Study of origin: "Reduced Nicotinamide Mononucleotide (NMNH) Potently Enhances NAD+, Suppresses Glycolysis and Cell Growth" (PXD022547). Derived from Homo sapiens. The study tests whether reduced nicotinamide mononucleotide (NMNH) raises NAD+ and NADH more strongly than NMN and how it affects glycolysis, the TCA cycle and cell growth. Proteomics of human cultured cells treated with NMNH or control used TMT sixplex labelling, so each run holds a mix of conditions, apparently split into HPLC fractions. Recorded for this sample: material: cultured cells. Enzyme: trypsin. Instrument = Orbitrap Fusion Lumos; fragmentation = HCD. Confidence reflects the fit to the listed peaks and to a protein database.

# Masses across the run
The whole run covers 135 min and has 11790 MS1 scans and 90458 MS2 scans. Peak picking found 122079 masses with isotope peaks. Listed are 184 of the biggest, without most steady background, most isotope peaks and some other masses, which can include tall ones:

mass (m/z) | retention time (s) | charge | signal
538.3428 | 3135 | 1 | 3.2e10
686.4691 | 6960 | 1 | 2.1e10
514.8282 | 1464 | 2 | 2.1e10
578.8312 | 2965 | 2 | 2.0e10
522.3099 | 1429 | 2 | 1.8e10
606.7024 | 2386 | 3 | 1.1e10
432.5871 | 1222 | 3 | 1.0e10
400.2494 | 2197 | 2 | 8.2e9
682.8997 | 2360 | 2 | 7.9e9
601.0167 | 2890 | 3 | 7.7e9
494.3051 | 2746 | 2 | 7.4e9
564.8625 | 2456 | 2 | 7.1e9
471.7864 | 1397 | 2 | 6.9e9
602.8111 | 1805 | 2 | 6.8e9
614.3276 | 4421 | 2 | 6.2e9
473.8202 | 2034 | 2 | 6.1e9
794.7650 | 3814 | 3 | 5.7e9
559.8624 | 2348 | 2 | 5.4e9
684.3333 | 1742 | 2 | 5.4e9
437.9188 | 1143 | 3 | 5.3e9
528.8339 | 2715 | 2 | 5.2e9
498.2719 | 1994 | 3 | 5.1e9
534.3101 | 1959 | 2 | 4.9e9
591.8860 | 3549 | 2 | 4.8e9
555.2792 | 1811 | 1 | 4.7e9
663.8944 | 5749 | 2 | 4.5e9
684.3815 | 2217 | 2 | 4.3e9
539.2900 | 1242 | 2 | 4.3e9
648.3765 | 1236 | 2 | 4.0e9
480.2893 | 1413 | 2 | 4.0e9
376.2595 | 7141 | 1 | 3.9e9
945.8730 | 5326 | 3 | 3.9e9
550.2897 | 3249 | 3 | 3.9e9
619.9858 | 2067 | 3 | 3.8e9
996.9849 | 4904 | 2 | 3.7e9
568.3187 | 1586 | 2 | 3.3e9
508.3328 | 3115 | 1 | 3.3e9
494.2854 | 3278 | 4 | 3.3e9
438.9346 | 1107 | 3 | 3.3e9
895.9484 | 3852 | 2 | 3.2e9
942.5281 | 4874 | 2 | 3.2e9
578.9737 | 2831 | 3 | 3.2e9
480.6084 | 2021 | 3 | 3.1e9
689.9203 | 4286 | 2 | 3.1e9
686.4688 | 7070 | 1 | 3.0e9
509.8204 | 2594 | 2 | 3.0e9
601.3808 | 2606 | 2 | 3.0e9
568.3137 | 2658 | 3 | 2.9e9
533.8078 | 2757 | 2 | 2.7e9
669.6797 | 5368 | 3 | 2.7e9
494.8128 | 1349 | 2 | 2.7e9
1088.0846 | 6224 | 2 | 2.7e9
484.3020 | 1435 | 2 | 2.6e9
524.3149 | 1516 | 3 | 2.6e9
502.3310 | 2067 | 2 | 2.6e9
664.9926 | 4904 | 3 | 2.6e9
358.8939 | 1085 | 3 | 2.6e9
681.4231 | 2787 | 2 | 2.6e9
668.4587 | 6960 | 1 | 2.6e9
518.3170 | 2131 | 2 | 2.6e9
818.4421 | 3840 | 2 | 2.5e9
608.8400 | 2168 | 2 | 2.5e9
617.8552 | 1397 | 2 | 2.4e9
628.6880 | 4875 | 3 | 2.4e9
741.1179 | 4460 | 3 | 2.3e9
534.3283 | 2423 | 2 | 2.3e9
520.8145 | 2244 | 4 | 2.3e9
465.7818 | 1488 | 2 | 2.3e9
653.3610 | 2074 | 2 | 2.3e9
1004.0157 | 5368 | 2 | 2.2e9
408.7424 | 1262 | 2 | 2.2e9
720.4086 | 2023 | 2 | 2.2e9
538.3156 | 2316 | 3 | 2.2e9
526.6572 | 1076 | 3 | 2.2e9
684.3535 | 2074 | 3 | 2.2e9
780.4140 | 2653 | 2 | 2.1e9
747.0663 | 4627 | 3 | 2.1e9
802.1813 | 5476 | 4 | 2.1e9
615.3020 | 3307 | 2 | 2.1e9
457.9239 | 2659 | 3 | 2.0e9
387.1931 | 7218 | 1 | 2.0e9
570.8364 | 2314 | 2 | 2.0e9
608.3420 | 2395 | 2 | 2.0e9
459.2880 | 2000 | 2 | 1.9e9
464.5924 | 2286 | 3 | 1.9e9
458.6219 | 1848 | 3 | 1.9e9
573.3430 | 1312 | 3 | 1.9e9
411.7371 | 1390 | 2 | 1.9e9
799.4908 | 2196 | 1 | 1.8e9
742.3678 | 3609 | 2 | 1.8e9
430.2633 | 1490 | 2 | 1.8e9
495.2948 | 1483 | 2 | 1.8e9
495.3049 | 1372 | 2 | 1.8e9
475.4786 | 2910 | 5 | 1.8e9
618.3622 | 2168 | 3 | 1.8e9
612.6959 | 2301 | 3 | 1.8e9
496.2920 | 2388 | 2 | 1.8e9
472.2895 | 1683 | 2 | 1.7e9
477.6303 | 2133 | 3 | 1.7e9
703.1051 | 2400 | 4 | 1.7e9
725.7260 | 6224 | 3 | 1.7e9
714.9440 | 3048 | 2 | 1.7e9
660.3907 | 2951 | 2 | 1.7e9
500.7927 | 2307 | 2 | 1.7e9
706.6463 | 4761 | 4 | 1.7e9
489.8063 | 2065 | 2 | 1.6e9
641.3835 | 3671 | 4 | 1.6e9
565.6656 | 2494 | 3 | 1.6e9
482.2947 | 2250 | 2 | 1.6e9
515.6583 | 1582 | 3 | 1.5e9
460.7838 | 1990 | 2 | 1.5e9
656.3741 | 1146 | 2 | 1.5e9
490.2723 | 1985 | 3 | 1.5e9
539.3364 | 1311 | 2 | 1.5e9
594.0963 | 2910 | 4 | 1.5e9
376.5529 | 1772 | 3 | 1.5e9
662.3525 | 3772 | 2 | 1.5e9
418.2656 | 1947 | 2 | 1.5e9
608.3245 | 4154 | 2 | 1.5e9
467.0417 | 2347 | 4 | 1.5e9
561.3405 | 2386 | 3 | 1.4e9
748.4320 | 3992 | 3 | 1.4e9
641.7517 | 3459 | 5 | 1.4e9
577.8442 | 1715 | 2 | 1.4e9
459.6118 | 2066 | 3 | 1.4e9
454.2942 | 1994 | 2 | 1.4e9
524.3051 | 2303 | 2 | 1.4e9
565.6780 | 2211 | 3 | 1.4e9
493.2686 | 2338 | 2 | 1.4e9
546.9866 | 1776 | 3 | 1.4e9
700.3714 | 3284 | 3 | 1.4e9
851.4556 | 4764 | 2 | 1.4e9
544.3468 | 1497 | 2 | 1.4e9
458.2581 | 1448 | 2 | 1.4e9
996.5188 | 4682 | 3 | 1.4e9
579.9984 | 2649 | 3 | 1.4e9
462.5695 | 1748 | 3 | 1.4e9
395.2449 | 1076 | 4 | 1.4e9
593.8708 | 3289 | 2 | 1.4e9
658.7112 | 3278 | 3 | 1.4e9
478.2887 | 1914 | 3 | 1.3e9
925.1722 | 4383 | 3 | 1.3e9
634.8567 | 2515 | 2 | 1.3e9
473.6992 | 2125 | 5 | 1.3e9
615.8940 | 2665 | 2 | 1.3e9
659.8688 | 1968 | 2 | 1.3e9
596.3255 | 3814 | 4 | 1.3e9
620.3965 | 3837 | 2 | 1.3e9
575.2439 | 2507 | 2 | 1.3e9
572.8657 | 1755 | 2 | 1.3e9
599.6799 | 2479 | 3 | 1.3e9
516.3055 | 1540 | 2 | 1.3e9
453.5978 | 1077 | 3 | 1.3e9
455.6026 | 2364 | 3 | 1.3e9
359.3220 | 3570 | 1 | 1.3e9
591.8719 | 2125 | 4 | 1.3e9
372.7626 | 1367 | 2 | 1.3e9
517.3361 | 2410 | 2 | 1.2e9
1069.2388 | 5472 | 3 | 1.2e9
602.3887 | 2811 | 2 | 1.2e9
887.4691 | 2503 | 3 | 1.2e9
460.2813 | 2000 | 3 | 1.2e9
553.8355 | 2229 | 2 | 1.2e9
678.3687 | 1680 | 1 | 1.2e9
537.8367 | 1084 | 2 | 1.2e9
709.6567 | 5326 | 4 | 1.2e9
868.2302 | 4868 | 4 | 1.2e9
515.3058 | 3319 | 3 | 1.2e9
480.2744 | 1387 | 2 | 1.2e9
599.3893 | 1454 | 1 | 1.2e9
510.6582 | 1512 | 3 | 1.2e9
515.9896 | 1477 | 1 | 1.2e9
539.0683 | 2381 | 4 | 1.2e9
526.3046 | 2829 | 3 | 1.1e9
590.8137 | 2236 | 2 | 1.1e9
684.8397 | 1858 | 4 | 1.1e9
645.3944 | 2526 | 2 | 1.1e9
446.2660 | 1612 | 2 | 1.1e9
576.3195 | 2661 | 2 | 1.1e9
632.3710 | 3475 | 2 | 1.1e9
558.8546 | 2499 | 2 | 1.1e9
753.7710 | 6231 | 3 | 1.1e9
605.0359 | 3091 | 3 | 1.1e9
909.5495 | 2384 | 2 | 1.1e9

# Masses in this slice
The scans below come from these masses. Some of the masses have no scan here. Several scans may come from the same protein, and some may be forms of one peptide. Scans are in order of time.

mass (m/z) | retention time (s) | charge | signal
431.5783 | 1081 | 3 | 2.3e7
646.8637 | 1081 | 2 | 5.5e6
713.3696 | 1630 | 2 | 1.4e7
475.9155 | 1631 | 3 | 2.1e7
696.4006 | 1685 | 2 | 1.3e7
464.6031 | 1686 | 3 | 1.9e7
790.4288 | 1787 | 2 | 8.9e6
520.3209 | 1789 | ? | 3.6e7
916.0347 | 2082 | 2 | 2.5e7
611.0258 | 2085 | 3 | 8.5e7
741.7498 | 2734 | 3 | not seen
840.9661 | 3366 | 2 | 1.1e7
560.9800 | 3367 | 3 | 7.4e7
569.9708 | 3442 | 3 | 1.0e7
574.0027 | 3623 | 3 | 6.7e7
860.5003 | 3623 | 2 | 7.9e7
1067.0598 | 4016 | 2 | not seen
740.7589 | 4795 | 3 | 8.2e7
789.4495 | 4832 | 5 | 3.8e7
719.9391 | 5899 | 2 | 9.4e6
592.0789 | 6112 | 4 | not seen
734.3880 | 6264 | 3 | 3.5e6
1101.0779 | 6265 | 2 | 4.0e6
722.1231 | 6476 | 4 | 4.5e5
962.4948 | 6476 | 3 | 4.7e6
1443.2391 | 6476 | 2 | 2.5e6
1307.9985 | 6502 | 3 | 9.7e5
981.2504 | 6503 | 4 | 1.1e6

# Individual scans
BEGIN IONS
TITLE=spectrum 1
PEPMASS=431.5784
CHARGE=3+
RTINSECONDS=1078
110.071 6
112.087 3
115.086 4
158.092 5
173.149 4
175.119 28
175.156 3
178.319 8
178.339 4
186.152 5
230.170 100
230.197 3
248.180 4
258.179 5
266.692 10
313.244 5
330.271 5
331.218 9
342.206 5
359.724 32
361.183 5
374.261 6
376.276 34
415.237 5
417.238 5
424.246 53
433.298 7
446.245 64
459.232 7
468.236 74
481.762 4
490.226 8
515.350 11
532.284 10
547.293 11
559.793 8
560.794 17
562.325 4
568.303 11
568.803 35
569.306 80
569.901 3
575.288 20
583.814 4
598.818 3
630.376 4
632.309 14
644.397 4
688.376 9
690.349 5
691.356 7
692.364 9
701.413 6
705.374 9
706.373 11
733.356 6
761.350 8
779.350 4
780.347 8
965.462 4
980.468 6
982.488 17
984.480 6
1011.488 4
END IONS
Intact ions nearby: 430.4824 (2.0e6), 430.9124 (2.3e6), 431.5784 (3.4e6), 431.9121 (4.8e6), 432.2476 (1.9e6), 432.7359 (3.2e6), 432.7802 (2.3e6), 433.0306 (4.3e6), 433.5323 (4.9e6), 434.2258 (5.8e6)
Marked peaks:
  376.276 y_1+ +K(tmt)
  266.692 y_2++ +R
  359.724 y_4++ +GE
  424.246 y_5++ +E
  481.762 y_6++ +D
  331.218 b_1+ +(tmt)-T
  446.245 b_2+ +D
  575.288 b_3+ +E
  632.309 b_4+ +G
  761.350 b_5+ +E
  459.232 b_6++ +R
  515.350 y_2-NH3+
  258.179 y_2-NH3++
  644.397 y_3-NH3+
  701.413 y_4-NH3+
  415.237 y_5-H2O++
  547.293 a_3+
  733.356 a_5+
  112.087 imm R-NH3
  230.170 cleaved tag
Hits:
* (tmt)-TDEGERK(tmt) (0.99)

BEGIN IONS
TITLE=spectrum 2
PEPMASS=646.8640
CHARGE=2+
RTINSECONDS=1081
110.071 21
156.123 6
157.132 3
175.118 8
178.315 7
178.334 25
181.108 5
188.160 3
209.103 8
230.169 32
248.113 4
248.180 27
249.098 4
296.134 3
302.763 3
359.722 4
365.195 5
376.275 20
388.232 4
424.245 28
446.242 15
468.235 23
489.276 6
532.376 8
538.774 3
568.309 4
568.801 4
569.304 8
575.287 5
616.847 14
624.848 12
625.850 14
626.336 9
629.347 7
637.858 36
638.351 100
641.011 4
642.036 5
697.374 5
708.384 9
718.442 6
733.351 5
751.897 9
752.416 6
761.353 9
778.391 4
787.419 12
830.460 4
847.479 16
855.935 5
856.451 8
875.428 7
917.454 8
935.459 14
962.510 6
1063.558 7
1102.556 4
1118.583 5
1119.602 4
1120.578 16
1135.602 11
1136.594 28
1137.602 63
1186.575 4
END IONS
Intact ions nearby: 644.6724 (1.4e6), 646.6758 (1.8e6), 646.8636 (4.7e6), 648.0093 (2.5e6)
The same neutral mass as scan 1, at another charge and at about the same time. The peaks in common include that scan's b_2+, b_3+, b_5+, y_1+, y_4++ and y_5++.
Marked peaks:
  376.275 y_1+ +K(tmt)
  532.376 y_2+ +R
  718.442 y_4+ +GE
  359.722 y_4++
  847.479 y_5+ +E
  424.245 y_5++
  962.510 y_6+ +D
  446.242 b_2+ +(tmt)-TD
  575.287 b_3+ +E
  761.353 b_5+ +GE
  917.454 b_6+ +R
  830.460 y_5-NH3+
  733.351 a_5+
  637.858 p-H2O++
  638.351 p-NH3++
  230.169 cleaved tag
Hits:
* (tmt)-TDEGERK(tmt) (0.85)
* none of these (0.15)
Probably co-isolated: (tmt)-VQHASPAGTYAHTVNR (3+, m/z 646.68): y_1+ 175.118, y_3+ 388.232, y_4+ 489.276, y_5+ 626.336, y_6+ 697.374

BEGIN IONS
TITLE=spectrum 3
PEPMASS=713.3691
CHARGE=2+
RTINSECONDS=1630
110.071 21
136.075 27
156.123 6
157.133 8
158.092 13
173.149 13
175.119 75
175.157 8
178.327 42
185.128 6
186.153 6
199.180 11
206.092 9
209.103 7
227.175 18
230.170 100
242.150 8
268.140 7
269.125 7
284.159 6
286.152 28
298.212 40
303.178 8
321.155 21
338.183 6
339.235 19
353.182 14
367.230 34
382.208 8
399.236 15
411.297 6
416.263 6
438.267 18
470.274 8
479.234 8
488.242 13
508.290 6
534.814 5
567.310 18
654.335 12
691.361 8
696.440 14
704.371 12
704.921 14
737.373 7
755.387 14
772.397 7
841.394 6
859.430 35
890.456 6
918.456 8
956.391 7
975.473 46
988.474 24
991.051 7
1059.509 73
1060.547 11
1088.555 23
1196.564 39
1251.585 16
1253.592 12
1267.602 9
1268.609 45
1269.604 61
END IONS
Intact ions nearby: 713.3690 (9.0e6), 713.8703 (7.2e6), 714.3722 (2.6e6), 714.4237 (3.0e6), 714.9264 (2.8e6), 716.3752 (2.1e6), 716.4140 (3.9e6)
Marked peaks:
  175.119 y_1+ +R
  338.183 y_2+ +Y
  508.290 y_4+ +GL
  772.397 y_6+ +TY
  859.430 y_7+ +S
  988.474 y_8+ +E
  1059.509 y_9+ +A
  367.230 b_1+ +(tmt)-H
  438.267 b_2+ +A
  567.310 b_3+ +E
  654.335 b_4+ +S
  755.387 b_5+ +T
  918.456 b_6+ +Y
  975.473 b_7+ +G
  488.242 b_7++
  1088.555 b_8+ +L
  158.092 y_1-NH3+
  321.155 y_2-NH3+
  737.373 b_5-H2O+
  479.234 b_7-H2O++
  339.235 a_1+
  890.456 a_6+
  704.371 p-H2O++
  110.071 imm H
  136.075 imm Y
  230.170 cleaved tag
Hits:
* (tmt)-HAESTYGLYR (0.99)

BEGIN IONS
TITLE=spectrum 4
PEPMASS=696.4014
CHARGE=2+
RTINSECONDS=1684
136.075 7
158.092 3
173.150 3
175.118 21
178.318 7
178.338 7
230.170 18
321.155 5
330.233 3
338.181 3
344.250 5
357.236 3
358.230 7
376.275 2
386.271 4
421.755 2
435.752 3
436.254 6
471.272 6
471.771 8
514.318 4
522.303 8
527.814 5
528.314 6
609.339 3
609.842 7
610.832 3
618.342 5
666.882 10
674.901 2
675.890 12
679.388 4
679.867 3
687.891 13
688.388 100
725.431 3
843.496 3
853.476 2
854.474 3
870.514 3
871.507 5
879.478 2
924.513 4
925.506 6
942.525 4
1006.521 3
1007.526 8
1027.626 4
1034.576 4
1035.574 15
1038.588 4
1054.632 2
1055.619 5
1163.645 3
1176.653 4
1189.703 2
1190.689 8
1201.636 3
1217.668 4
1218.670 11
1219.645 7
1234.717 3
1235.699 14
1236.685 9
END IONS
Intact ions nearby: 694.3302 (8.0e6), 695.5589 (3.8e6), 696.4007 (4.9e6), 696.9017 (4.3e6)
Marked peaks:
  175.118 y_1+ +R
  338.181 y_2+ +Y
  522.303 y_4+ +AL
  1006.521 y_8+
  386.271 b_1+ +(tmt)-R
  435.752 b_5++
  471.272 b_6++ +A
  1054.632 b_7+ +L
  527.814 b_7++
  1217.668 b_8+ +Y
  609.339 b_8++
  158.092 y_1-NH3+
  321.155 y_2-NH3+
  853.476 b_5-NH3+
  924.513 b_6-NH3+
  687.891 p-NH3++
  136.075 imm Y
  230.170 cleaved tag
  528.314 b_7++ isotope
Hits:
* (tmt)-RQQVEALYR (0.95)

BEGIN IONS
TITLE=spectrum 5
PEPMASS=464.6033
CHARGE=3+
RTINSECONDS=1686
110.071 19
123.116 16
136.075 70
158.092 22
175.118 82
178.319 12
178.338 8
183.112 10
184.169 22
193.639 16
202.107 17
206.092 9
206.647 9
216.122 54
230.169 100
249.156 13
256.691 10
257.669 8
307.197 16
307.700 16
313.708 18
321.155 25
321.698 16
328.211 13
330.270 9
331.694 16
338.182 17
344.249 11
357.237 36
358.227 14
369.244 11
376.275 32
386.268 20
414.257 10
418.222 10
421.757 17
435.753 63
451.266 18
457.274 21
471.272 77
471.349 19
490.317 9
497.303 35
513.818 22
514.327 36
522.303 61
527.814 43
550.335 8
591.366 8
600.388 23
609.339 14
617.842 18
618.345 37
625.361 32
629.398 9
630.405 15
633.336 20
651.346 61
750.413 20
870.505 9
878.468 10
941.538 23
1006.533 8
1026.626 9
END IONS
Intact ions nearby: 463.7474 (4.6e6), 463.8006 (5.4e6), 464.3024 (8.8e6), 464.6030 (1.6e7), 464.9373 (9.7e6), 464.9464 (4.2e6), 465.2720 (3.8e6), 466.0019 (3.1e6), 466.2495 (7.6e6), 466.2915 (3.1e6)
Same neutral mass as scan 4, in a different charge state and at about the same time. Recurring here: that scan's b_5++, b_6++, b_7++, b_8++, y_1+, y_2+, y_4+ and y_8+.
Marked peaks:
  175.118 y_1+ +R
  338.182 y_2+ +Y
  451.266 y_3+ +L
  522.303 y_4+ +A
  651.346 y_5+ +E
  750.413 y_6+ +V
  878.468 y_7+ +Q
  1006.533 y_8+ +Q
  386.268 b_1+ +(tmt)-R
  193.639 b_1++
  514.327 b_2+ +Q
  257.669 b_2++
  321.698 b_3++ +Q
  870.505 b_5+ +VE
  435.753 b_5++
  941.538 b_6+ +A
  471.272 b_6++
  527.814 b_7++ +L
  609.339 b_8++ +Y
  158.092 y_1-NH3+
  321.155 y_2-NH3+
  633.336 y_5-H2O+
  497.303 b_2-NH3+
  249.156 b_2-NH3++
  625.361 b_3-NH3+
  136.075 imm Y
  230.169 cleaved tag
Hits:
* (tmt)-RQQVEALYR (0.99)

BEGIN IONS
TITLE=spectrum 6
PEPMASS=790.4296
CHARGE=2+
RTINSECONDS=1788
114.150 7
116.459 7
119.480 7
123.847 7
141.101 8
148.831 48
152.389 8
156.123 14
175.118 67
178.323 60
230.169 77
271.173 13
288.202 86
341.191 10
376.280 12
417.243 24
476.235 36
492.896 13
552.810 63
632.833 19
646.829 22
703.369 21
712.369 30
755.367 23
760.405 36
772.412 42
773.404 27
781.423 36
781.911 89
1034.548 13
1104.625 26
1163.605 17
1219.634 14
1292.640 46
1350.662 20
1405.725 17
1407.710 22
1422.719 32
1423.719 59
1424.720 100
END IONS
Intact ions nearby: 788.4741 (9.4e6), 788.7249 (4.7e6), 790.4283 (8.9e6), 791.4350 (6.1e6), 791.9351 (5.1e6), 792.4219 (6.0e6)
Marked peaks:
  175.118 y_1+ +R
  288.202 y_2+ +L
  417.243 y_3+ +E
  1104.625 y_7+
  552.810 y_7++
  1219.634 y_8+ +D
  476.235 b_2+ +(tmt)-MD
  1163.605 b_6+
  1292.640 b_7+ +E
  646.829 b_7++
  1405.725 b_8+ +L
  703.369 b_8++
  271.173 y_2-NH3+
  781.423 p-H2O++
  781.911 p-NH3++
  230.169 cleaved tag
Hits:
* (tmt)-MDK(tmt)SNEELR (0.95)

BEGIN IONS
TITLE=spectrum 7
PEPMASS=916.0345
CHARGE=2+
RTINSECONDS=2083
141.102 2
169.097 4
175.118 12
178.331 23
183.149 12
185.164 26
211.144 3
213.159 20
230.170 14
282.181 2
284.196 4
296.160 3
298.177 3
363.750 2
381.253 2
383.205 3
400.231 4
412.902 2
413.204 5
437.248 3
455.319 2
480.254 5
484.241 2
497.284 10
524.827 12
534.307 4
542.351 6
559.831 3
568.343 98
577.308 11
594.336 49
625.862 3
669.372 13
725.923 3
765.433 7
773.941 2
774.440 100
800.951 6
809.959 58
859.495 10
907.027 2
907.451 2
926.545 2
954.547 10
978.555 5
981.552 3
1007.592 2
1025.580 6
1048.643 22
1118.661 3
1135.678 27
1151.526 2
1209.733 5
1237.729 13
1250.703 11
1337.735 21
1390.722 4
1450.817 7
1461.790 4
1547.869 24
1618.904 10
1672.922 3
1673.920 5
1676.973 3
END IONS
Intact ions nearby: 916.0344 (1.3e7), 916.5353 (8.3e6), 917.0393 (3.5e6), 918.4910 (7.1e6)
Marked peaks:
  175.118 y_1+ +R
  400.231 y_3+ +PQ
  497.284 y_4+ +P
  594.336 y_5+ +P
  1048.643 y_7+ +PK(tmt)
  524.827 y_7++
  1135.678 y_8+ +S
  568.343 y_8++
  1250.703 y_9+ +D
  625.862 y_9++
  1337.735 y_10+ +S
  669.372 y_10++
  1450.817 y_11+ +I
  725.923 y_11++
  1547.869 y_12+ +P
  774.440 y_12++
  1618.904 y_13+ +A
  809.959 y_13++
  859.495 y_14++ +V
  213.159 b_2+ +IV
  284.196 b_3+ +A
  381.253 b_4+ +P
  1237.729 b_10+
  383.205 y_3-NH3+
  480.254 y_4-NH3+
  577.308 y_5-NH3+
  1118.661 y_8-NH3+
  559.831 y_8-NH3++
  765.433 y_12-H2O++
  800.951 y_13-H2O++
  185.164 a_2+
  1209.733 a_10+
  907.027 p-H2O++
  141.102 int(AP-CO)
  169.097 int(AP)
  183.149 int(PI-CO)
  211.144 int(PI)
  282.181 int(API)
  298.177 int(PIS)
  413.204 int(PISD)
  455.319 int(PK(tmt))
  542.351 int(SPK(tmt))
  230.170 cleaved tag
Hits:
* IVAPISDSPK(tmt)PPPQR (0.99)

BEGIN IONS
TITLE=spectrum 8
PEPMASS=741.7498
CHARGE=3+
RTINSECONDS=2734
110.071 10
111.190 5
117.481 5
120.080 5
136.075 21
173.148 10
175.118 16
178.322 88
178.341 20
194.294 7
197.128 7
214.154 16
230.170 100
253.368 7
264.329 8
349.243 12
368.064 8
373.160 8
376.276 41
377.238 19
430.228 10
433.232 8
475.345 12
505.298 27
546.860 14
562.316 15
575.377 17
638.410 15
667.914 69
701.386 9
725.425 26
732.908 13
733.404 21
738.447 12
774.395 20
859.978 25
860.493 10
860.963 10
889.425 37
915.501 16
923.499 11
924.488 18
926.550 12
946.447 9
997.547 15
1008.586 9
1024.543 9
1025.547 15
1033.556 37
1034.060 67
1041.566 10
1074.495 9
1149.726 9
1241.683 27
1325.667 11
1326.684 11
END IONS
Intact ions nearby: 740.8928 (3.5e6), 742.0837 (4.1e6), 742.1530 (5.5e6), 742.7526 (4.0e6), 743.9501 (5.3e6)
Marked peaks:
  376.276 y_1+ +K(tmt)
  475.345 y_2+ +V
  638.410 y_3+ +Y
  546.860 y_5++ +PK(tmt)
  1149.726 y_6+ +G
  575.377 y_6++
  667.914 y_8++ +GQ
  725.425 y_9++ +N(deam)
  859.978 y_12++ +GPD
  377.238 b_1+ +(tmt)-F
  505.298 b_2+ +Q
  562.316 b_3+ +G
  774.395 b_5+ +PD
  889.425 b_6+ +N(deam)
  946.447 b_7+ +G
  1074.495 b_8+ +Q
  924.488 b_13++
  915.501 y_13-NH3++
  349.243 a_1+
  120.080 imm F
  136.075 imm Y
  230.170 cleaved tag
Hits:
* (tmt)-FQGPDN(deam)GQGPK(tmt)YVK(tmt) (0.99)

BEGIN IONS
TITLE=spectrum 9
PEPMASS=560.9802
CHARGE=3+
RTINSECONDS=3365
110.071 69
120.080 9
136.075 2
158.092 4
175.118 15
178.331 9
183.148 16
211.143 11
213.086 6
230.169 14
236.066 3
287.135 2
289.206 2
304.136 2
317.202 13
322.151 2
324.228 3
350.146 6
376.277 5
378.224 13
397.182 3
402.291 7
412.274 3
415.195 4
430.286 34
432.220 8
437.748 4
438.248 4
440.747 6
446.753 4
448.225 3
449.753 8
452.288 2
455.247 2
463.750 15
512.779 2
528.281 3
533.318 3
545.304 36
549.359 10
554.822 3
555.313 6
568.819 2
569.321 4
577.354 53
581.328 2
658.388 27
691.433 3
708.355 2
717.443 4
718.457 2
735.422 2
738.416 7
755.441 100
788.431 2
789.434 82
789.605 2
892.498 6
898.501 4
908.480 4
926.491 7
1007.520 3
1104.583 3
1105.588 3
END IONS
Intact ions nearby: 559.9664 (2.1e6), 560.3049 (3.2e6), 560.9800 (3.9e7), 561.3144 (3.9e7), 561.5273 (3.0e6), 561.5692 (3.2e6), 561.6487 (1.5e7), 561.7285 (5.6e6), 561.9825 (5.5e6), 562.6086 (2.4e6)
Marked peaks:
  175.118 y_1+ +R
  432.220 y_3+ +QE
  545.304 y_4+ +L
  658.388 y_5+ +L
  755.441 y_6+ +P
  378.224 y_6++
  892.498 y_7+ +H
  446.753 y_7++
  1007.520 y_8+ +D
  1104.583 y_9+ +P
  317.202 b_1+ +(tmt)-S
  430.286 b_2+ +L
  577.354 b_3+ +F
  789.434 b_5+ +PD
  926.491 b_6+ +H
  463.750 b_6++
  568.819 b_8++ +PL
  158.092 y_1-NH3+
  287.135 y_2-NH3+
  415.195 y_3-NH3+
  528.281 y_4-NH3+
  738.416 y_6-NH3+
  437.748 y_7-H2O++
  412.274 b_2-H2O+
  908.480 b_6-H2O+
  289.206 a_1+
  402.291 a_2+
  549.359 a_3+
  898.501 a_6+
  183.148 int(PL-CO)
  211.143 int(PL)
  213.086 int(PD)
  324.228 int(PLL)
  350.146 int(PDH)
  452.288 int(PLLQ)
  581.328 int(PLLQE)
  110.071 imm H
  120.080 imm F
  230.169 cleaved tag
  438.248 y_7-H2O++ isotope
  1105.588 y_9+ isotope
Hits:
* (tmt)-SLFPDHPLLQER (0.99)

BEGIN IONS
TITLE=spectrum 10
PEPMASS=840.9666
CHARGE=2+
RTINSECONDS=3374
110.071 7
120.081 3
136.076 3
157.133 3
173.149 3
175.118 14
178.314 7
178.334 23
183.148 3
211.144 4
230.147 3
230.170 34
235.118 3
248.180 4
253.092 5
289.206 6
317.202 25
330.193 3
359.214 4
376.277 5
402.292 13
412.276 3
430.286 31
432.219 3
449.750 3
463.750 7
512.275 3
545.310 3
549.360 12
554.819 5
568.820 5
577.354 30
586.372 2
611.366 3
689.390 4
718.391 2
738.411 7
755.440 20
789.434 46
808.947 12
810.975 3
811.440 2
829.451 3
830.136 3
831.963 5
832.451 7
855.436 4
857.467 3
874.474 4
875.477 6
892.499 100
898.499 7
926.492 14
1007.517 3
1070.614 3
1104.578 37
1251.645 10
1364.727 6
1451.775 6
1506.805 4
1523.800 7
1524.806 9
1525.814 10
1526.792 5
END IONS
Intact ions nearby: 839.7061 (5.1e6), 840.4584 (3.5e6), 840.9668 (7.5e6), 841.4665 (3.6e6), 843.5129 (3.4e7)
The same neutral mass as scan 9, at another charge and at about the same time. The peaks in common include that scan's b_6++, b_8++, y_1+, y_3+, y_6+, y_7+, y_8+ and y_9+.
Marked peaks:
  175.118 y_1+ +R
  432.219 y_3+ +QE
  755.440 y_6+ +PLL
  892.499 y_7+ +H
  1007.517 y_8+ +D
  1104.578 y_9+ +P
  1251.645 y_10+ +F
  1364.727 y_11+ +L
  317.202 b_1+ +(tmt)-S
  430.286 b_2+ +L
  577.354 b_3+ +F
  789.434 b_5+ +PD
  926.492 b_6+ +H
  463.750 b_6++
  512.275 b_7++ +P
  568.820 b_8++ +L
  689.390 b_10++ +LQ
  1506.805 b_11+ +E
  738.411 y_6-NH3+
  875.477 y_7-NH3+
  412.276 b_2-H2O+
  289.206 a_1+
  402.292 a_2+
  549.360 a_3+
  898.499 a_6+
  831.963 p-H2O++
  832.451 p-NH3++
  183.148 int(PL-CO)
  211.144 int(PL)
  235.118 int(HP)
  253.092 int(DH)
  110.071 imm H
  120.081 imm F
  230.170 cleaved tag
Hits:
* (tmt)-SLFPDHPLLQER (0.99)

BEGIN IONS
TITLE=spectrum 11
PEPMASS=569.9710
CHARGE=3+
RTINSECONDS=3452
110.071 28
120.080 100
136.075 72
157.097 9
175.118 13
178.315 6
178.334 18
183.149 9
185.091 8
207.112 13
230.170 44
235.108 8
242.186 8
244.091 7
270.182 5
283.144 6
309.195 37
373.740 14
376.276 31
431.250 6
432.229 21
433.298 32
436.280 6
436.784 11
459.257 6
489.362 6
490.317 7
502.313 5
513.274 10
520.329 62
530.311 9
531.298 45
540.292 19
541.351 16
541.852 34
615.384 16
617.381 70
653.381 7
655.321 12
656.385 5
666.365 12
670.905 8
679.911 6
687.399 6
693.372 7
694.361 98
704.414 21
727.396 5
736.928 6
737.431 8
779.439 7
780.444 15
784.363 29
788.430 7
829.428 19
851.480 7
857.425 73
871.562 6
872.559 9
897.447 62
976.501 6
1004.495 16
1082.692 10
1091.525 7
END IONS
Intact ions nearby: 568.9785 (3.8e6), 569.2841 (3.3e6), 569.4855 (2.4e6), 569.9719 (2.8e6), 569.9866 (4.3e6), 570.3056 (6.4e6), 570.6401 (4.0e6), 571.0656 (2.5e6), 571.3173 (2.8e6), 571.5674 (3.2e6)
Marked peaks:
  376.276 y_1+ +K(tmt)
  433.298 y_2+ +G
  520.329 y_3+ +S
  617.381 y_4+ +P
  309.195 y_4++
  704.414 y_5+ +S
  851.480 y_6+ +F
  432.229 b_2+ +(tmt)-SD
  531.298 b_3+ +V
  694.361 b_4+ +Y
  857.425 b_5+ +Y
  1004.495 b_6+ +F
  1091.525 b_7+ +S
  502.313 y_3-H2O+
  666.365 a_4+
  829.428 a_5+
  976.501 a_6+
  157.097 int(SP-CO)
  185.091 int(SP)
  207.112 int(FS-CO)
  235.108 int(FS)
  120.080 imm F
  136.075 imm Y
  230.170 cleaved tag
Hits:
* (tmt)-SDVYYFSPSGK(tmt) (0.99)

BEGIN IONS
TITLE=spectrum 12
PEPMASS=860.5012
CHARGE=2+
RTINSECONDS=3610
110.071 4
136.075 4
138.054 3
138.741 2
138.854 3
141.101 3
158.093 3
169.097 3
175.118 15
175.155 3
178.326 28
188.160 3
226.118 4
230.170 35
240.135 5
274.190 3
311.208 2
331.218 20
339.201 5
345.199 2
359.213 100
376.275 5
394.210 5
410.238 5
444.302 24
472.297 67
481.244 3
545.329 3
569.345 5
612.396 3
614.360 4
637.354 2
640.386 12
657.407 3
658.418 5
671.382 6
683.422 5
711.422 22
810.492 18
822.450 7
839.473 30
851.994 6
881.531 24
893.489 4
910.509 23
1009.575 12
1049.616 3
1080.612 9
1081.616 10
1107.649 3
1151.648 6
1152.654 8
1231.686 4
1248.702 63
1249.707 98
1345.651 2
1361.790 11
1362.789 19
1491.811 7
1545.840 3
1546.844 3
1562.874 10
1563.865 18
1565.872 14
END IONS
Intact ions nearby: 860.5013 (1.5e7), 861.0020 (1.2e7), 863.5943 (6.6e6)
Marked peaks:
  175.118 y_1+ +R
  614.360 y_6+
  671.382 y_7+ +G
  839.473 y_9+ +PA
  910.509 y_10+ +A
  1009.575 y_11+ +V
  1080.612 y_12+ +A
  1151.648 y_13+ +A
  1248.702 y_14+ +P
  1361.790 y_15+ +L
  359.213 b_1+ +(tmt)-E
  472.297 b_2+ +L
  569.345 b_3+ +P
  640.386 b_4+ +A
  711.422 b_5+ +A
  810.492 b_6+ +V
  881.531 b_7+ +A
  1049.616 b_9+ +PA
  158.093 y_1-NH3+
  822.450 y_9-NH3+
  893.489 y_10-NH3+
  1231.686 y_14-NH3+
  331.218 a_1+
  444.302 a_2+
  851.994 p-NH3++
  141.101 int(PA-CO)
  169.097 int(PA)
  226.118 int(PAG)
  240.135 int(PAA)
  339.201 int(PAAV)
  394.210 int(PAGPA)
  410.238 int(PAAVA)
  230.170 cleaved tag
  1081.616 y_12+ isotope
  1152.654 y_13+ isotope
Hits:
* (tmt)-ELPAAVAPAGPASLAR (0.99)

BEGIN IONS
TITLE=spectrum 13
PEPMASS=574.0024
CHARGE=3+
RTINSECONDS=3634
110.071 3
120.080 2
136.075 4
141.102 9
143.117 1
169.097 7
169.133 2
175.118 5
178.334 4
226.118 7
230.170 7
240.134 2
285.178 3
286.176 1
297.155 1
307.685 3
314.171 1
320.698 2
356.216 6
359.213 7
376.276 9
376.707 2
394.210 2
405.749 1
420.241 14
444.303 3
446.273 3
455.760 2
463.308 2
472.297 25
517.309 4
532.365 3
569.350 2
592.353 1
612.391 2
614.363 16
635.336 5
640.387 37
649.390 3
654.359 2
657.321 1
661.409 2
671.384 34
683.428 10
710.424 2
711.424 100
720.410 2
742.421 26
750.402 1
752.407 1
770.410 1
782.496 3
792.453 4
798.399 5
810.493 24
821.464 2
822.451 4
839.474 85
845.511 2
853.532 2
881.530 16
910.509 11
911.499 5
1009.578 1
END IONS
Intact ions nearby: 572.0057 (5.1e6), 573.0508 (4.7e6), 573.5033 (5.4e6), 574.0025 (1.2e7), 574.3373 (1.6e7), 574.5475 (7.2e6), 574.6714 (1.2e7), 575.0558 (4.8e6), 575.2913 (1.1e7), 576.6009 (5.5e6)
Same neutral mass as scan 12, in a different charge state and at about the same time. The peaks in common include scan 12's b_6+, b_7+, y_1+, y_6+, y_7+, y_9+, y_10+ and y_11+.
Marked peaks:
  175.118 y_1+ +R
  446.273 y_4+ +SLA
  517.309 y_5+ +A
  614.363 y_6+ +P
  307.685 y_6++
  671.384 y_7+ +G
  742.421 y_8+ +A
  839.474 y_9+ +P
  420.241 y_9++
  910.509 y_10+ +A
  455.760 y_10++
  1009.578 y_11+ +V
  359.213 b_1+ +(tmt)-E
  472.297 b_2+ +L
  569.350 b_3+ +P
  640.387 b_4+ +A
  711.424 b_5+ +A
  810.493 b_6+ +V
  881.530 b_7+ +A
  654.359 y_7-NH3+
  821.464 y_9-H2O+
  822.451 y_9-NH3+
  444.303 a_2+
  612.391 a_4+
  683.428 a_5+
  782.496 a_6+
  853.532 a_7+
  141.102 int(PA-CO)
  169.097 int(PA)
  226.118 int(PAG)
  240.134 int(PAA)
  297.155 int(APAG)
  394.210 int(PAGPA)
  230.170 cleaved tag
Hits:
* (tmt)-ELPAAVAPAGPASLAR (0.99)

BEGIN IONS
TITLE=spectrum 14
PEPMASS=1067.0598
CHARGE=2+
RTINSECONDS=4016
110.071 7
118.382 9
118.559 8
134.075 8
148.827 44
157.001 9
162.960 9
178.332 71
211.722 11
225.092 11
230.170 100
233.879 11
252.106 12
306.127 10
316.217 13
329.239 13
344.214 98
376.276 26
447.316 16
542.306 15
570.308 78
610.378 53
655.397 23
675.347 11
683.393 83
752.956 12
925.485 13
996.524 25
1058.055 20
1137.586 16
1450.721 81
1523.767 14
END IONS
Marked peaks:
  376.276 y_1+ +K(tmt)
  447.316 y_2+ +A
  610.378 y_3+ +Y
  925.485 y_6+ +AED
  996.524 y_7+ +A
  1450.721 y_11+
  344.214 b_1+ +(tmt)-N
  570.308 b_3+ +PE
  683.393 b_4+ +L
  316.217 a_1+
  655.397 a_4+
  1058.055 p-H2O++
  230.170 cleaved tag
Hits:
* (tmt)-NPELPVEEAAEDYAK(tmt) (0.99)

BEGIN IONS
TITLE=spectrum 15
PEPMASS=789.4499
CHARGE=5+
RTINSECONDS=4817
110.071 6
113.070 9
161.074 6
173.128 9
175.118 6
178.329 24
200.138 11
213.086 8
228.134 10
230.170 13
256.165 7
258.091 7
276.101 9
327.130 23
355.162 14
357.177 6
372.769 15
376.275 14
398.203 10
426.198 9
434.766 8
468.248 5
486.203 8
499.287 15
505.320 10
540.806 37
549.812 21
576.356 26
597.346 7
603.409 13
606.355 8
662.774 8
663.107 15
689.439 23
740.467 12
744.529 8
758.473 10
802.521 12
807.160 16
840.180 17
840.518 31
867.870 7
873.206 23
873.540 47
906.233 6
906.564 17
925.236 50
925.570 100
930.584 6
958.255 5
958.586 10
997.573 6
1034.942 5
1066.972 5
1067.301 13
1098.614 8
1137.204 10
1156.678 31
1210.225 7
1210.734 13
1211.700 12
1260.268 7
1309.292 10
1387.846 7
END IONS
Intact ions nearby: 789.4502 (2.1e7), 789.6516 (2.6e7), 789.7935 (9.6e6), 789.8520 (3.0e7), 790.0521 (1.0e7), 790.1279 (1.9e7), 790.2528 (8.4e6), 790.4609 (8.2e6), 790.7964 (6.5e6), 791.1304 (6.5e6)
Marked peaks: -
Hits: unknown

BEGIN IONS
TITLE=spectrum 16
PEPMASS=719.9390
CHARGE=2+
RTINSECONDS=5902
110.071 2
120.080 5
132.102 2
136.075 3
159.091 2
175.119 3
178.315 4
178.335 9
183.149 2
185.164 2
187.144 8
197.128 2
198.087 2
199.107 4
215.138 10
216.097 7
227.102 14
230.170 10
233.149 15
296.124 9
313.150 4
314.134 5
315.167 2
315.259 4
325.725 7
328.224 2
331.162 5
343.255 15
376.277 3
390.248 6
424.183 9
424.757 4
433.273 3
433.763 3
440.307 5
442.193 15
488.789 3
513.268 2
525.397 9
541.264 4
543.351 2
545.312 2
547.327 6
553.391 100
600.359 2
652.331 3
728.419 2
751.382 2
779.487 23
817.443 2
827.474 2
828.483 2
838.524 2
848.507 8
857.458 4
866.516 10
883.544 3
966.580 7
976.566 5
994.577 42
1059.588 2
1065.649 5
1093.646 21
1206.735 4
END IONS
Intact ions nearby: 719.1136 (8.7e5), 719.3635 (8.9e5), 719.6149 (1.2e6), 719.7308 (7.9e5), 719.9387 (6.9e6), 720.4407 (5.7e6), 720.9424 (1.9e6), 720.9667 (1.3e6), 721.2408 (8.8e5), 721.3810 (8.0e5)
Marked peaks:
  132.102 y_1+ +I
  233.149 y_2+ +T
  343.255 b_1+ +(tmt)-L
  440.307 b_2+ +P
  553.391 b_3+ +I
  779.487 b_5+ +PE
  866.516 b_6+ +S
  994.577 b_7+ +Q
  1093.646 b_8+ +V
  1206.735 b_9+ +I
  215.138 y_2-H2O+
  328.224 y_3-H2O+
  848.507 b_6-H2O+
  976.566 b_7-H2O+
  315.259 a_1+
  525.397 a_3+
  838.524 a_6+
  966.580 a_7+
  1065.649 a_8+
  198.087 int(SQ-H2O)
  199.107 int(PE-CO)
  216.097 int(SQ)
  227.102 int(PE)
  296.124 int(PES-H2O)
  314.134 int(PES)
  315.167 int(SQV)
  442.193 int(PESQ)
  541.264 int(PESQV)
  652.331 int(PIPESQ)
  230.170 cleaved tag
Hits:
* (tmt)-LPIPESQVITI (0.99)

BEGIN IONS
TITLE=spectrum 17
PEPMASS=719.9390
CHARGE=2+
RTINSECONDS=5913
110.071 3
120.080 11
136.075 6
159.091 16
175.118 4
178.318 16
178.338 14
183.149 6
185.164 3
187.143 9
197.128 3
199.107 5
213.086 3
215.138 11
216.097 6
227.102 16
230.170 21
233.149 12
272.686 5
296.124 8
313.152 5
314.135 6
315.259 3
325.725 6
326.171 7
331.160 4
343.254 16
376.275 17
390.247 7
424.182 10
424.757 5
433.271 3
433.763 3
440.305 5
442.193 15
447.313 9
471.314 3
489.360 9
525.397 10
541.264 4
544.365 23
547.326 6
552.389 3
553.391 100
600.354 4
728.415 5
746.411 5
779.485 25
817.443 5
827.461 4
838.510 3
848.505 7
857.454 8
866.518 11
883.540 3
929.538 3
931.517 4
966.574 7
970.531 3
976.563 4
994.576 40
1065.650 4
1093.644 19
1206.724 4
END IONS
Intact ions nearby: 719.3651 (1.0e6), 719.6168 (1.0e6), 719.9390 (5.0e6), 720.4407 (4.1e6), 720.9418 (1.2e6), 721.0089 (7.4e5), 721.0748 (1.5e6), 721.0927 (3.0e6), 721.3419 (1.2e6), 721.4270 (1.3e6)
The same precursor as scan 16 and at about the same time. The peaks in common include that scan's b_2+, b_3+, b_5+, b_6+, b_7+, b_8+, b_9+ and y_2+.
Marked peaks:
  233.149 y_2+ +TI
  343.254 b_1+ +(tmt)-L
  440.305 b_2+ +P
  553.391 b_3+ +I
  779.485 b_5+ +PE
  866.518 b_6+ +S
  994.576 b_7+ +Q
  1093.644 b_8+ +V
  1206.724 b_9+ +I
  215.138 y_2-H2O+
  848.505 b_6-H2O+
  976.563 b_7-H2O+
  315.259 a_1+
  525.397 a_3+
  1065.650 a_8+
  199.107 int(PE-CO)
  216.097 int(SQ)
  227.102 int(PE)
  296.124 int(PES-H2O)
  314.135 int(PES)
  442.193 int(PESQ)
  541.264 int(PESQV)
  230.170 cleaved tag
Hits:
* (tmt)-LPIPESQVITI (0.99)

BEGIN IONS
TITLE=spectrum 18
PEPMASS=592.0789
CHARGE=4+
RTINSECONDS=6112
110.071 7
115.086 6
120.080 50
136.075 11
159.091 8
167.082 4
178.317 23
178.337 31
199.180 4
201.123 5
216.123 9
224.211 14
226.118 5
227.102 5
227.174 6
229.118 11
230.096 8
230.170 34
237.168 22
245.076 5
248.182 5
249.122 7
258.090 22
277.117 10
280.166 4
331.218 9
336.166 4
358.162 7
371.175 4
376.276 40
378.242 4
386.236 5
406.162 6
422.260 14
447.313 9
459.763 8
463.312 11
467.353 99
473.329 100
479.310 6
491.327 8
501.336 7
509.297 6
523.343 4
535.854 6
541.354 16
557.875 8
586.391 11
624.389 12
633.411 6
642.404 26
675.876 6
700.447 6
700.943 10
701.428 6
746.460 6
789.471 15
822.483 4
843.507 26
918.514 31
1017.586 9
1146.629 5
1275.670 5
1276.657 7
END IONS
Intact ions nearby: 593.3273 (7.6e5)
Marked peaks:
  376.276 y_1+ +K(tmt)
  473.329 y_2+ +P
  237.168 y_2++
  843.507 y_5+ +PC(cam)I
  331.218 b_1+ +(tmt)-T
  541.354 b_3+ +PI
  642.404 b_4+ +T
  789.471 b_5+ +F
  918.514 b_6+ +E
  1017.586 b_7+ +V
  1146.629 b_8+ +E
  1275.670 b_9+ +E
  523.343 b_3-H2O+
  624.389 b_4-H2O+
  201.123 int(EV-CO)
  229.118 int(EV)
  230.096 int(PC(cam)-CO)
  249.122 int(TF)
  258.090 int(PC(cam))
  277.117 int(FE)
  358.162 int(EVE)
  371.175 int(PC(cam)I)
  406.162 int(EEF)
  120.080 imm F
  230.170 cleaved tag
Hits:
* (tmt)-TPITFEVEEFVPC(cam)IPK(tmt) at M+1 (0.99)

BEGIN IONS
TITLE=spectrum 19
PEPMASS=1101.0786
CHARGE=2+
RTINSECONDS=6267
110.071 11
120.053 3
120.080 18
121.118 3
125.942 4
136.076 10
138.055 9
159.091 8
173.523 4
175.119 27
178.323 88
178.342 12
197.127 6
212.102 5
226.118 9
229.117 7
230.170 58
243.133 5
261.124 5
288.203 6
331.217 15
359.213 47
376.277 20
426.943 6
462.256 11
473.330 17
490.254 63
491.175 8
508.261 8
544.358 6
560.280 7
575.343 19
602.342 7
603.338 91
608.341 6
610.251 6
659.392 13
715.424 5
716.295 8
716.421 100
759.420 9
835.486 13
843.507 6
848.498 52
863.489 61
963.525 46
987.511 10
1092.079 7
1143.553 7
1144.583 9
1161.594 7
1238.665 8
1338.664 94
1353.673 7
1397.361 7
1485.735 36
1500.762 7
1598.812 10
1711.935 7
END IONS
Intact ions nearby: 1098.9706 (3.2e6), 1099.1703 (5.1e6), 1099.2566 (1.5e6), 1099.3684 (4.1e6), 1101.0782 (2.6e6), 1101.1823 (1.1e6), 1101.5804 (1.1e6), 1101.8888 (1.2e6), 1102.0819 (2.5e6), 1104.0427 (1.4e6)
Marked peaks:
  175.119 y_1+ +R
  288.203 y_2+ +L
  848.498 y_7+
  963.525 y_8+ +D
  1338.664 y_11+ +PYD
  1485.735 y_12+ +F
  1598.812 y_13+ +L
  359.213 b_1+ +(tmt)-E
  490.254 b_2+ +M
  603.338 b_3+ +L
  716.421 b_4+ +L
  863.489 b_5+ +F
  1353.673 b_9+
  331.217 a_1+
  462.256 a_2+
  575.343 a_3+
  1092.079 p-H2O++
  261.124 int(PY)
  491.175 int(PYDD)
  120.080 imm F
  136.076 imm Y
  230.170 cleaved tag
Hits:
* (tmt)-EMLLFPYDDFQTAILR (0.99)

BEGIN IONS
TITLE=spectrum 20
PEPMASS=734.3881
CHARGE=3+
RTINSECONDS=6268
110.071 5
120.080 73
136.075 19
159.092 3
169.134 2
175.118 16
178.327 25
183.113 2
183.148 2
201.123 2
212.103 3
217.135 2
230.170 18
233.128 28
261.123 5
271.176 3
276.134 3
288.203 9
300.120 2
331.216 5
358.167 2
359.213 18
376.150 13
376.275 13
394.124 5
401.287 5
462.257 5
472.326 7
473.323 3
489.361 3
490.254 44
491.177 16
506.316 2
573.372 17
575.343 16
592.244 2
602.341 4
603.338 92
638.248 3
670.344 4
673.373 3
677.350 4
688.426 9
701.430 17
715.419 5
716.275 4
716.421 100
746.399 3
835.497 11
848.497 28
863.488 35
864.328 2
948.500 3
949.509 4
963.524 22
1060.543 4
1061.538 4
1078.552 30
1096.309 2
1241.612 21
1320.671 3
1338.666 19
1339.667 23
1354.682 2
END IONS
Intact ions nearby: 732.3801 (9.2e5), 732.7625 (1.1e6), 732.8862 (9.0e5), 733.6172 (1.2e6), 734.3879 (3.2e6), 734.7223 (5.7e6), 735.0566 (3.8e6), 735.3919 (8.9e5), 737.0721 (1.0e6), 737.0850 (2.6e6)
Same neutral mass as scan 19, at another charge and at about the same time. Shared peaks include scan 19's b_3+, b_4+, b_5+, y_1+, y_2+, y_7+, y_8+ and y_11+.
Marked peaks:
  175.118 y_1+ +R
  288.203 y_2+ +L
  401.287 y_3+ +I
  472.326 y_4+ +A
  573.372 y_5+ +T
  701.430 y_6+ +Q
  848.497 y_7+ +F
  963.524 y_8+ +D
  1078.552 y_9+ +D
  1241.612 y_10+ +Y
  1338.666 y_11+ +P
  359.213 b_1+ +(tmt)-E
  490.254 b_2+ +M
  603.338 b_3+ +L
  716.421 b_4+ +L
  863.488 b_5+ +F
  271.176 y_2-NH3+
  1060.543 y_9-H2O+
  331.216 a_1+
  462.257 a_2+
  575.343 a_3+
  688.426 a_4+
  835.497 a_5+
  233.128 int(PY-CO)
  261.123 int(PY)
  276.134 int(FQ)
  376.150 int(PYD)
  394.124 int(YDD)
  491.177 int(PYDD)
  638.248 int(PYDDF)
  120.080 imm F
  136.075 imm Y
  230.170 cleaved tag
  1061.538 y_9-H2O+ isotope
  1339.667 y_11+ isotope
Hits:
* (tmt)-EMLLFPYDDFQTAILR (0.99)

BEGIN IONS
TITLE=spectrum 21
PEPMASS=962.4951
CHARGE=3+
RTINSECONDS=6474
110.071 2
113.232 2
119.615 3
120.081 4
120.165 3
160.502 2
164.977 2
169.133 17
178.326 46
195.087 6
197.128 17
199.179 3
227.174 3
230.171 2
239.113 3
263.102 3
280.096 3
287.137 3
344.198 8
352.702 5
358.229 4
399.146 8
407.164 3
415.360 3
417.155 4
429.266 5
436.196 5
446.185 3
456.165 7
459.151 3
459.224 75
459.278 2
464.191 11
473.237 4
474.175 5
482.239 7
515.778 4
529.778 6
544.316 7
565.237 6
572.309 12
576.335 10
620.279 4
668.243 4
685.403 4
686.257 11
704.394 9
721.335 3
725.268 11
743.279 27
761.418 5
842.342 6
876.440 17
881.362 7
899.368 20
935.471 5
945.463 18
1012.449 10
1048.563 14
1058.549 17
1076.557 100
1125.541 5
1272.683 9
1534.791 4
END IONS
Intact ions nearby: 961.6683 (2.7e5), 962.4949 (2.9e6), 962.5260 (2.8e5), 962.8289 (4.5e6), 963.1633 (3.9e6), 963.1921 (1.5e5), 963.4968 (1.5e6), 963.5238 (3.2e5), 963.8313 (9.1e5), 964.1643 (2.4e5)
Marked peaks:
  280.096 y_2+ +TC(cam)
  417.155 y_3+ +H
  474.175 y_4+ +G
  686.257 y_6+ +PD
  743.279 y_7+ +G
  842.342 y_8+ +V
  899.368 y_9+ +G
  1012.449 y_10+ +L
  1125.541 y_11+ +I
  358.229 b_1+ +(tmt)-Q
  429.266 b_2+ +A
  576.335 b_3+ +F
  704.394 b_4+ +Q
  761.418 b_5+ +G
  876.440 b_6+ +D
  1076.557 b_8+ +SI
  1272.683 b_10+ +PV
  399.146 y_3-H2O+
  456.165 y_4-H2O+
  668.243 y_6-H2O+
  725.268 y_7-H2O+
  881.362 y_9-H2O+
  945.463 b_7-H2O+
  1058.549 b_8-H2O+
  1048.563 a_8+
  169.133 int(PV-CO)
  195.087 int(GH)
  197.128 int(PV)
  199.179 int(LL-CO)
  227.174 int(LL)
  239.113 int(HT)
  263.102 int(FD)
  344.198 int(PVF)
  407.164 int(PDGH)
  459.224 int(PVFD)
  572.309 int(PVFDL)
  110.071 imm H
  120.081 imm F
  230.171 cleaved tag
Hits:
* (tmt)-QAFQGDSIPVFDLLILGVGPDGHTC(cam) (0.99)

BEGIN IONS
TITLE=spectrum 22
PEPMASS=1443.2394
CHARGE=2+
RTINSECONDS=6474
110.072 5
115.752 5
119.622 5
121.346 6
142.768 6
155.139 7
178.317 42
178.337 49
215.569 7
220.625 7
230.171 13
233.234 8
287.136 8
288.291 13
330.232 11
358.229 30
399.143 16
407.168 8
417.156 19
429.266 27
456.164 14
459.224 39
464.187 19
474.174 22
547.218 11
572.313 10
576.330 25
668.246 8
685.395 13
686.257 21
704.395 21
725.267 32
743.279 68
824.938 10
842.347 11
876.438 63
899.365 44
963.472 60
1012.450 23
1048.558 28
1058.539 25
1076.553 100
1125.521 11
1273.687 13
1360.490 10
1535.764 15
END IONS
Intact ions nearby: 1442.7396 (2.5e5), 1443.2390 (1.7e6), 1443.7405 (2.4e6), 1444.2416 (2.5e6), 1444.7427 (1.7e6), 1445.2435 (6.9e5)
The same neutral mass as scan 21, in a different charge state and at about the same time. The peaks in common include scan 21's y_3+, y_4+, y_6+, y_7+, y_8+, y_9+, y_10+ and y_11+.
Marked peaks:
  417.156 y_3+ +HTC(cam)
  474.174 y_4+ +G
  686.257 y_6+ +PD
  743.279 y_7+ +G
  842.347 y_8+ +V
  899.365 y_9+ +G
  1012.450 y_10+ +L
  1125.521 y_11+ +I
  358.229 b_1+ +(tmt)-Q
  429.266 b_2+ +A
  576.330 b_3+ +F
  704.395 b_4+ +Q
  876.438 b_6+ +GD
  963.472 b_7+ +S
  1076.553 b_8+ +I
  399.143 y_3-H2O+
  456.164 y_4-H2O+
  668.246 y_6-H2O+
  725.267 y_7-H2O+
  1058.539 b_8-H2O+
  330.232 a_1+
  1048.558 a_8+
  407.168 int(PDGH)
  459.224 int(PVFD)
  685.395 int(PVFDLL)
  110.072 imm H
  230.171 cleaved tag
Hits:
* (tmt)-QAFQGDSIPVFDLLILGVGPDGHTC(cam) (0.99)

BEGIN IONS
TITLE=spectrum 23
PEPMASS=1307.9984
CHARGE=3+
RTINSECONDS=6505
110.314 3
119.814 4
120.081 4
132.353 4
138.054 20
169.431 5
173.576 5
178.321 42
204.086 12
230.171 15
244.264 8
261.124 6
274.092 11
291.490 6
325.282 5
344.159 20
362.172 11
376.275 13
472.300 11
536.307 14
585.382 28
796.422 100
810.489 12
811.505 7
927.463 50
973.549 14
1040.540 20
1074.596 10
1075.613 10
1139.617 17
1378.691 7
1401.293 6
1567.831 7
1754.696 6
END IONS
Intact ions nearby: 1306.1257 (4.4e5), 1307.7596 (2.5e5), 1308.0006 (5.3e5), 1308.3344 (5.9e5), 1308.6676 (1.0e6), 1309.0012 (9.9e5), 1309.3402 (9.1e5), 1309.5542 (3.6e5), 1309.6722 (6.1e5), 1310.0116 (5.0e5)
Marked peaks:
  376.275 y_1+ +K(tmt)
  536.307 y_2+ +C(cam)
  796.422 y_4+ +PY
  927.463 y_5+ +M
  1040.540 y_6+ +L
  1139.617 y_7+ +V
  1567.831 y_11+
  472.300 b_2+ +(tmt)-LE
  585.382 b_3+ +L
  810.489 b_5+ +PQ
  973.549 b_6+ +Y
  1074.596 b_7+ +T
  261.124 int(PY)
  344.159 int(PYT-H2O)
  362.172 int(PYT)
  230.171 cleaved tag
Hits:
* (tmt)-LELPQYTSSDSDVESPYTLIDSLVLMPYC(cam)K(tmt) (0.90)

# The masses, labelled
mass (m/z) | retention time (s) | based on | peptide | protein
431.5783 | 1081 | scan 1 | (tmt)-TDEGERK(tmt) | LAMB1
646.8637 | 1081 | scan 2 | (tmt)-TDEGERK(tmt) | LAMB1
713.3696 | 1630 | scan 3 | (tmt)-HAESTYGLYR | PGLS
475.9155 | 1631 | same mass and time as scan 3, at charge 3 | (tmt)-HAESTYGLYR | PGLS
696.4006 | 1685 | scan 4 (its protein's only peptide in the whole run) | (tmt)-RQQVEALYR | MRPS2 (rests on one peptide)
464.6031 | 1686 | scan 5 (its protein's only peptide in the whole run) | (tmt)-RQQVEALYR | MRPS2 (rests on one peptide)
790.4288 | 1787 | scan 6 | (tmt)-MDK(tmt)SNEELR | LAMB1
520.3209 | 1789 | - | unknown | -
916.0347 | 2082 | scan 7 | IVAPISDSPK(tmt)PPPQR | PGLS
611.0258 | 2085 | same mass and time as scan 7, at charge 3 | IVAPISDSPK(tmt)PPPQR | PGLS
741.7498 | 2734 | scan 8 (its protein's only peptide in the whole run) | (tmt)-FQGPDN(deam)GQGPK(tmt)YVK(tmt) | TXNL1 (rests on one peptide)
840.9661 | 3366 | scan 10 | (tmt)-SLFPDHPLLQER | PGLS
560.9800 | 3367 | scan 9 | (tmt)-SLFPDHPLLQER | PGLS
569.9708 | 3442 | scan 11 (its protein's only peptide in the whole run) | (tmt)-SDVYYFSPSGK(tmt) | MBD2 (rests on one peptide)
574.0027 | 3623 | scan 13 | (tmt)-ELPAAVAPAGPASLAR | PGLS
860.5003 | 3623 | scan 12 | (tmt)-ELPAAVAPAGPASLAR | PGLS
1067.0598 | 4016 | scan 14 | (tmt)-NPELPVEEAAEDYAK(tmt) | PGLS
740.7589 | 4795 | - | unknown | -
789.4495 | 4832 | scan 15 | unknown | -
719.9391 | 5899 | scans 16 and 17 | (tmt)-LPIPESQVITI | PGLS
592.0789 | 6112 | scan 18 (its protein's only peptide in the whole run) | (tmt)-TPITFEVEEFVPC(cam)IPK(tmt) at M+1 | DOCK9 (rests on one peptide)
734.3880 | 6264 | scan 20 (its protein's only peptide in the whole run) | (tmt)-EMLLFPYDDFQTAILR | DOCK9 (rests on one peptide)
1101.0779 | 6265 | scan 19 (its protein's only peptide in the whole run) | (tmt)-EMLLFPYDDFQTAILR | DOCK9 (rests on one peptide)
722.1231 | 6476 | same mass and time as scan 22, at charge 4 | (tmt)-QAFQGDSIPVFDLLILGVGPDGHTC(cam) | PGLS
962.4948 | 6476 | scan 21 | (tmt)-QAFQGDSIPVFDLLILGVGPDGHTC(cam) | PGLS
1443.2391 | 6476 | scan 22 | (tmt)-QAFQGDSIPVFDLLILGVGPDGHTC(cam) | PGLS
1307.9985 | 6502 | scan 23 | (tmt)-LELPQYTSSDSDVESPYTLIDSLVLMPYC(cam)K(tmt) | LAMB1
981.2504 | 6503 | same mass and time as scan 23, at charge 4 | (tmt)-LELPQYTSSDSDVESPYTLIDSLVLMPYC(cam)K(tmt) | LAMB1

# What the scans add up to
- Scans 1, 2, 6 and 23: 3 peptides of Laminin subunit beta-1 (LAMB1, P07942). These scans cover residues 682-711, 1418-1424 and 1493-1501 of its 1786 residues.
- Scans 3, 7, 9, 10, 12, 13, 14, 16, 17, 21 and 22: 7 peptides of 6-phosphogluconolactonase (PGLS, O95336). These scans cover residues 57-72, 87-96, 103-128, 132-168 and 171-185 of its 258 residues.
- Scans 18, 19 and 20: 2 peptides of Dedicator of cytokinesis protein 9 (DOCK9, Q9BZ29). These scans cover residues 72-87 and 616-631 of its 2069 residues.